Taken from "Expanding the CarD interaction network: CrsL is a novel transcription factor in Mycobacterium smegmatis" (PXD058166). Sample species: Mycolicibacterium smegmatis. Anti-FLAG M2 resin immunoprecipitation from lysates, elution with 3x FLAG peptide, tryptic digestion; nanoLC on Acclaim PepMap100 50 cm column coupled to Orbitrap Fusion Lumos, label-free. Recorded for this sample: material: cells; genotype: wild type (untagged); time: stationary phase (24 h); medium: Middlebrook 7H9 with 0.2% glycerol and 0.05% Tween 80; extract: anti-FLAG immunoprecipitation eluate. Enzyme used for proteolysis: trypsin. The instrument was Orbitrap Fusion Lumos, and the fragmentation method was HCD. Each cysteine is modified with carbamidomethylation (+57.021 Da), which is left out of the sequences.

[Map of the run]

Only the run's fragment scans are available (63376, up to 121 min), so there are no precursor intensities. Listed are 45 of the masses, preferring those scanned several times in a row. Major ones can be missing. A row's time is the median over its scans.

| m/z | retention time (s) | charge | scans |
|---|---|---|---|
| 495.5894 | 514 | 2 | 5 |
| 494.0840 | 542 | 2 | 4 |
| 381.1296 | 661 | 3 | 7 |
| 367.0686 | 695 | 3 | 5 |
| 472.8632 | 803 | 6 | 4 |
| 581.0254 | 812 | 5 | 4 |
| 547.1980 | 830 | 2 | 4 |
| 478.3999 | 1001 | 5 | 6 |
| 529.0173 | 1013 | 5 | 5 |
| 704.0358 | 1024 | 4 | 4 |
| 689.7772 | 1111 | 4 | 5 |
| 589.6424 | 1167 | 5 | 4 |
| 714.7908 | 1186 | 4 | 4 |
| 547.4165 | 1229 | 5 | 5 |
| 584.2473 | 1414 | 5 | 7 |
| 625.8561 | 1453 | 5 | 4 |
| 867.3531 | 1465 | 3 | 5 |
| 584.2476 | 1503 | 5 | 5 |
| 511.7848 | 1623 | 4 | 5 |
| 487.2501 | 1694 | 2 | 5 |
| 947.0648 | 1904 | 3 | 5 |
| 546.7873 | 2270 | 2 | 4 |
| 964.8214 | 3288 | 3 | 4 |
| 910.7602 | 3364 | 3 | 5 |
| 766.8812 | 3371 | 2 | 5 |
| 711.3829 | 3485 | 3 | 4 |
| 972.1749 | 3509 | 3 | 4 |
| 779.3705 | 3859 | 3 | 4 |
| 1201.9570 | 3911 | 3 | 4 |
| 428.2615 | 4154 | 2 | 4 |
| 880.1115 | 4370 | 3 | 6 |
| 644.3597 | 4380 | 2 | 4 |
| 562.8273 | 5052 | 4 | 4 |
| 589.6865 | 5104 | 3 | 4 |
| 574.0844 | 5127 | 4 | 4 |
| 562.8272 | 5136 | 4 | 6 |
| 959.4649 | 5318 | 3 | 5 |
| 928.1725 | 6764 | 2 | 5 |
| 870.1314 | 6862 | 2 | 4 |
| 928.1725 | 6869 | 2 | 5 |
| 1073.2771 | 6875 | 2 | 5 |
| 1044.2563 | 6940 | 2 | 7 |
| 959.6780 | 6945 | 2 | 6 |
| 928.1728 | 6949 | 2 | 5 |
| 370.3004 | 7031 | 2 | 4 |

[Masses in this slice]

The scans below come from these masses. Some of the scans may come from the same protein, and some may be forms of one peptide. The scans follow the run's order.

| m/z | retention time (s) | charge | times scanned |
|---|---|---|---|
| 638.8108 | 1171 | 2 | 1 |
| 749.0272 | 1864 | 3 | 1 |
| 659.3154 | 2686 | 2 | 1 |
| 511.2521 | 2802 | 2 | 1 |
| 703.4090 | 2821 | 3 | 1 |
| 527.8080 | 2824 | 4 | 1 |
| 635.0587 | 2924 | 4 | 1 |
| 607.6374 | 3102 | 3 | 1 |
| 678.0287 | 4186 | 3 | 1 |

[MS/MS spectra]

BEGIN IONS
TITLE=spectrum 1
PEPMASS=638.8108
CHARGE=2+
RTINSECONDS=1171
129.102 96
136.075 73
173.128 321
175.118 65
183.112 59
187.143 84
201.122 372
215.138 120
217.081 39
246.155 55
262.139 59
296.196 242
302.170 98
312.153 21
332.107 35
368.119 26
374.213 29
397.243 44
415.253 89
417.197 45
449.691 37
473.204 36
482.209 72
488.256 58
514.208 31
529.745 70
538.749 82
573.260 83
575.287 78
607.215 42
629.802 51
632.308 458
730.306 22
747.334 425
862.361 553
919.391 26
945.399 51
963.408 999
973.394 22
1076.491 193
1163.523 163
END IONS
Proposed peptide: ISITDDGSNQAR
ID confidence: 99%
Explained peaks: 175.12 y1, 246.16 y2, 374.21 y3, 488.26 y4, 575.29 y5, 632.31 y6, 747.33 y7, 862.36 y8, 963.41 y9, 482.21 y9 2+, 1076.49 y10, 538.75 y10 2+, 1163.52 y11, 201.12 b2, 415.25 b4, 730.31 y7-NH3, 945.40 y9-H2O, 473.20 y9-H2O 2+, 529.75 y10-H2O 2+, 573.26 y11-H2O 2+, 183.11 b2-H2O, 296.20 b3-H2O, 397.24 b4-H2O, 173.13 a2, 629.80 parent-H2O 2+, 187.14 int(IT-CO), 215.14 int(IT), 217.08 int(TD), 302.17 int(SIT), 332.11 int(TDD), 417.20 int(SITD)

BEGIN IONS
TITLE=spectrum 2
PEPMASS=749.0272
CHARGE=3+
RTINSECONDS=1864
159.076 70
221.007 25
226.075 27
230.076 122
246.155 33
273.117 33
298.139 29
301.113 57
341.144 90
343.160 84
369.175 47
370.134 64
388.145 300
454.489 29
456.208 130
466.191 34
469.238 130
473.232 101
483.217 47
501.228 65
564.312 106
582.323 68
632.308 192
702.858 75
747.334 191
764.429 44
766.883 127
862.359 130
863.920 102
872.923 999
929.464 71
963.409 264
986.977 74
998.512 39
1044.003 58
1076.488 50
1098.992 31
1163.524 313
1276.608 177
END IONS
Compared with scan 1, this peptide measures about 968.45 Da heavier. Recurring here: scan 1's y2, y6, y7, y8, y9, y10 and y11.
Proposed peptide: SANDLPDGAKISITDDGSNQAR
ID confidence: 99%
Explained peaks: 246.16 y2, 632.31 y6, 747.33 y7, 862.36 y8, 963.41 y9, 1076.49 y10, 1163.52 y11, 1276.61 y12, 702.86 y13 2+, 766.88 y15 2+, 872.92 y17 2+, 929.46 y18 2+, 986.98 y19 2+, 1044.00 y20 2+, 159.08 b2, 273.12 b3, 388.15 b4, 501.23 b5, 863.92 y17-H2O 2+, 370.13 b4-H2O, 483.22 b5-H2O, 473.23 a5, 230.08 int(ND), 301.11 int(AND), 341.14 int(PDGA), 343.16 int(NDL), 469.24 int(PDGAK), 582.32 int(PDGAKI)

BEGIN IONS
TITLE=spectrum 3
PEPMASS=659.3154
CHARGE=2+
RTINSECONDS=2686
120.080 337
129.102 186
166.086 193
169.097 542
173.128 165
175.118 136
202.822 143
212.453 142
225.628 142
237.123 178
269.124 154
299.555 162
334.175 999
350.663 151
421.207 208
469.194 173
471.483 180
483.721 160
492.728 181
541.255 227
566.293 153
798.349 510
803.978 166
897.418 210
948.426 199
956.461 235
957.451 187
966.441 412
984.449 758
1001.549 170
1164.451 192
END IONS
Proposed peptide: ERWPGGDVSPAF
ID confidence: 90%
Explained peaks: 166.09 y1, 237.12 y2, 334.18 y3, 421.21 y4, 798.35 b7, 897.42 b8, 984.45 b9, 492.73 b9 2+, 541.26 b10 2+, 269.12 b2-NH3, 966.44 b9-H2O, 483.72 b9-H2O 2+, 956.46 a9, 169.10 int(PA), 120.08 F immonium

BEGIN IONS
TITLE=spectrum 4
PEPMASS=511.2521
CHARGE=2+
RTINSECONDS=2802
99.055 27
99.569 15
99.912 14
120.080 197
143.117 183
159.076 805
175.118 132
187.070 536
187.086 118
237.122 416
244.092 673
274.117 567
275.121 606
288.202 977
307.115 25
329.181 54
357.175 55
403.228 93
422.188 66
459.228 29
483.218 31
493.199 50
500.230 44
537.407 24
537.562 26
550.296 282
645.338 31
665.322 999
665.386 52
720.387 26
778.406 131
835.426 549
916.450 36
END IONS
Proposed peptide: DAGLDFDIR
ID confidence: 99%
Explained peaks: 175.12 y1, 288.20 y2, 403.23 y3, 550.30 y4, 665.32 y5, 778.41 y6, 835.43 y7, 187.07 b2, 244.09 b3, 357.18 b4, 159.08 a2, 329.18 a4, 120.08 F immonium

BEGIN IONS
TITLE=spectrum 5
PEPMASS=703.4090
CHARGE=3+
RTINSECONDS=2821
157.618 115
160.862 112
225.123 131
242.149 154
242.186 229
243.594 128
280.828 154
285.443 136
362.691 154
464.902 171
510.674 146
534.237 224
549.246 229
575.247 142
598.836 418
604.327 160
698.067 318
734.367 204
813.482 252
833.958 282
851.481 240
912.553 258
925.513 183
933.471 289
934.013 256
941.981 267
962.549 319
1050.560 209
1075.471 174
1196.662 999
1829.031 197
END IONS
Proposed peptide: KLTVAATQVPHAEILEFIK
ID confidence: 90%
Explained peaks: 962.55 y8, 1196.66 y10, 598.84 y10 2+, 833.96 y15 2+, 934.01 y17 2+, 242.19 b2, 813.48 b8, 912.55 b9, 851.48 b16 2+, 925.51 y17-NH3 2+, 242.15 int(VAA)

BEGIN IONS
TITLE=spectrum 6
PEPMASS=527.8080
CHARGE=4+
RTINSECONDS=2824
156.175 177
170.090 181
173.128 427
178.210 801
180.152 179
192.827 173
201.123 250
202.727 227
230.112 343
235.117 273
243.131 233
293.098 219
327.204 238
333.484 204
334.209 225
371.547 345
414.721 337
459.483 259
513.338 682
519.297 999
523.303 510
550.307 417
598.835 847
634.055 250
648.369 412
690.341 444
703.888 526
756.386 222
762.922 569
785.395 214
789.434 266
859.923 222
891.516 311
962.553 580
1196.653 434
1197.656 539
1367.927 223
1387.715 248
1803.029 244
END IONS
Same neutral mass as scan 5, at another charge and at about the same time. The peaks in common include that scan's y8, y10 and y10 2+.
Proposed peptide: KLTVAATQVPHAEILEFIK
ID confidence: 90%
Explained peaks: 891.52 y7, 962.55 y8, 550.31 y9 2+, 1196.65 y10, 598.84 y10 2+, 648.37 y11 2+, 762.92 y13 2+, 513.34 b5, 703.89 y12-NH3 2+, 789.43 y14-H2O 2+, 334.21 b7-H2O 2+, 523.30 parent-H2O 4+, 173.13 int(TV-CO), 201.12 int(TV), 230.11 int(TQ), 235.12 int(PH), 243.13 int(EI), 1197.66 y10 isotope

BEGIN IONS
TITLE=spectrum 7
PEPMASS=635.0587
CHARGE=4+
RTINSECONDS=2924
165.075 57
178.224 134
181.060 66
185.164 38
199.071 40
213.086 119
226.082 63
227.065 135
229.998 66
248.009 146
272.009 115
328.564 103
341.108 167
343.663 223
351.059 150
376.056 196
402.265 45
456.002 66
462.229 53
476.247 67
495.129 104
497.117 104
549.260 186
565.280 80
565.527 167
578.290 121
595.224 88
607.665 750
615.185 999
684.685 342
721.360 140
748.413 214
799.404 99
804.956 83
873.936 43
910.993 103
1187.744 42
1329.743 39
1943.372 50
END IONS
Proposed peptide: EDNQDDPDIVKLNELLHSDATR
ID confidence: 90%
Explained peaks: 462.23 y4, 549.26 y5, 343.66 y6 2+, 799.40 y7, 578.29 y10 2+, 748.41 y13 2+, 804.96 y14 2+, 910.99 y16 2+, 607.67 y16 3+, 227.07 b2-H2O, 341.11 b3-H2O

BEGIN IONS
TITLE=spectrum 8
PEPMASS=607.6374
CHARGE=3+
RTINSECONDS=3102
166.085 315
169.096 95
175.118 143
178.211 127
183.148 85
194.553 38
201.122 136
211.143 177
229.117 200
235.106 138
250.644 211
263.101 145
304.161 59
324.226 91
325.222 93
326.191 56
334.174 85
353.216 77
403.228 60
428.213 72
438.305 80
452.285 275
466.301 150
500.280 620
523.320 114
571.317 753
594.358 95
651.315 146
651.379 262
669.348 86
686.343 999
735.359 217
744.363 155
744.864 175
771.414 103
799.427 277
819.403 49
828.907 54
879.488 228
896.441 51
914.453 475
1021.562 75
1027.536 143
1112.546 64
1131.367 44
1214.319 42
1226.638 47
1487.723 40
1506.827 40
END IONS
Relative to scan 3, this peptide measures about 503.27 Da heavier. Shared peaks include that scan's y1 and y3. Shifted by that mass, divided by the ion's charge: scan 3's b9 to 1487.72 (b13 here), b9 2+ to 744.36 (b13 2+ here).
Proposed peptide: DFIKERWPGGDVSPAF
ID confidence: 90%
Explained peaks: 166.09 y1, 334.17 y3, 263.10 b2, 651.32 b11 2+, 1487.72 b13, 744.36 b13 2+, 771.41 b6-H2O, 1112.55 b9-NH3, 735.36 b13-H2O 2+, 819.40 b15-H2O 2+, 235.11 a2, 744.86 b13 2+ isotope
Probably co-isolated: AAPLLQAQIDIDAPVER [z=3] - 175.12 y1, 304.16 y2, 353.22 b4, 403.23 y3, 466.30 b5, 500.28 y4, 571.32 y5, 594.36 b6, 686.34 y6, 799.43 y7, 914.45 y8, 1021.56 b10, 1027.54 y9, 1226.64 y11

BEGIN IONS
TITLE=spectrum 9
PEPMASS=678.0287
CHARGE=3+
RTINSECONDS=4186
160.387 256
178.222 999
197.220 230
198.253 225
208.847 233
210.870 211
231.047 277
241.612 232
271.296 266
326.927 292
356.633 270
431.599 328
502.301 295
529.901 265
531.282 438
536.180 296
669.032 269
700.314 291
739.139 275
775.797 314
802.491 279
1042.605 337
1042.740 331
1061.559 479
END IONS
Proposed peptide: LPADYALQVPADYIDVLR
ID confidence: 60%
Explained peaks: 502.30 y4, 1061.56 y9, 531.28 y9 2+

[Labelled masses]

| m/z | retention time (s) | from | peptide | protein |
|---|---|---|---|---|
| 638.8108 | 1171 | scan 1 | ISITDDGSNQAR | Lipoprotein (A0QWT6) |
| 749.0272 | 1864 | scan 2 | SANDLPDGAKISITDDGSNQAR | Lipoprotein (A0QWT6) |
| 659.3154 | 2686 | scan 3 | ERWPGGDVSPAF | Lipoprotein (A0QWT6) |
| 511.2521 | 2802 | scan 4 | DAGLDFDIR | Lipoprotein (A0QWT6) |
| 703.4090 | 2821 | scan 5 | KLTVAATQVPHAEILEFIK | Lipoprotein (A0QWT6) |
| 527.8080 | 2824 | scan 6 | KLTVAATQVPHAEILEFIK | Lipoprotein (A0QWT6) |
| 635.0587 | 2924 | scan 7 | EDNQDDPDIVKLNELLHSDATR | Lipoprotein (A0QWT6) |
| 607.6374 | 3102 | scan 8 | DFIKERWPGGDVSPAF | Lipoprotein (A0QWT6) |
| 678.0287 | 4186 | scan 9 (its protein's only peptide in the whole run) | LPADYALQVPADYIDVLR (uncertain) | Ribulokinase (I7F995), if the peptide is right (rests on one peptide) |

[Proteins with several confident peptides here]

- Scans 1, 2, 3, 4, 5, 6, 7 and 8: 7 peptides of Lipoprotein (MSMEG_3058, A0QWT6). These scans cover residues 44-62, 68-76, 135-156 and 242-279 of its 279 residues.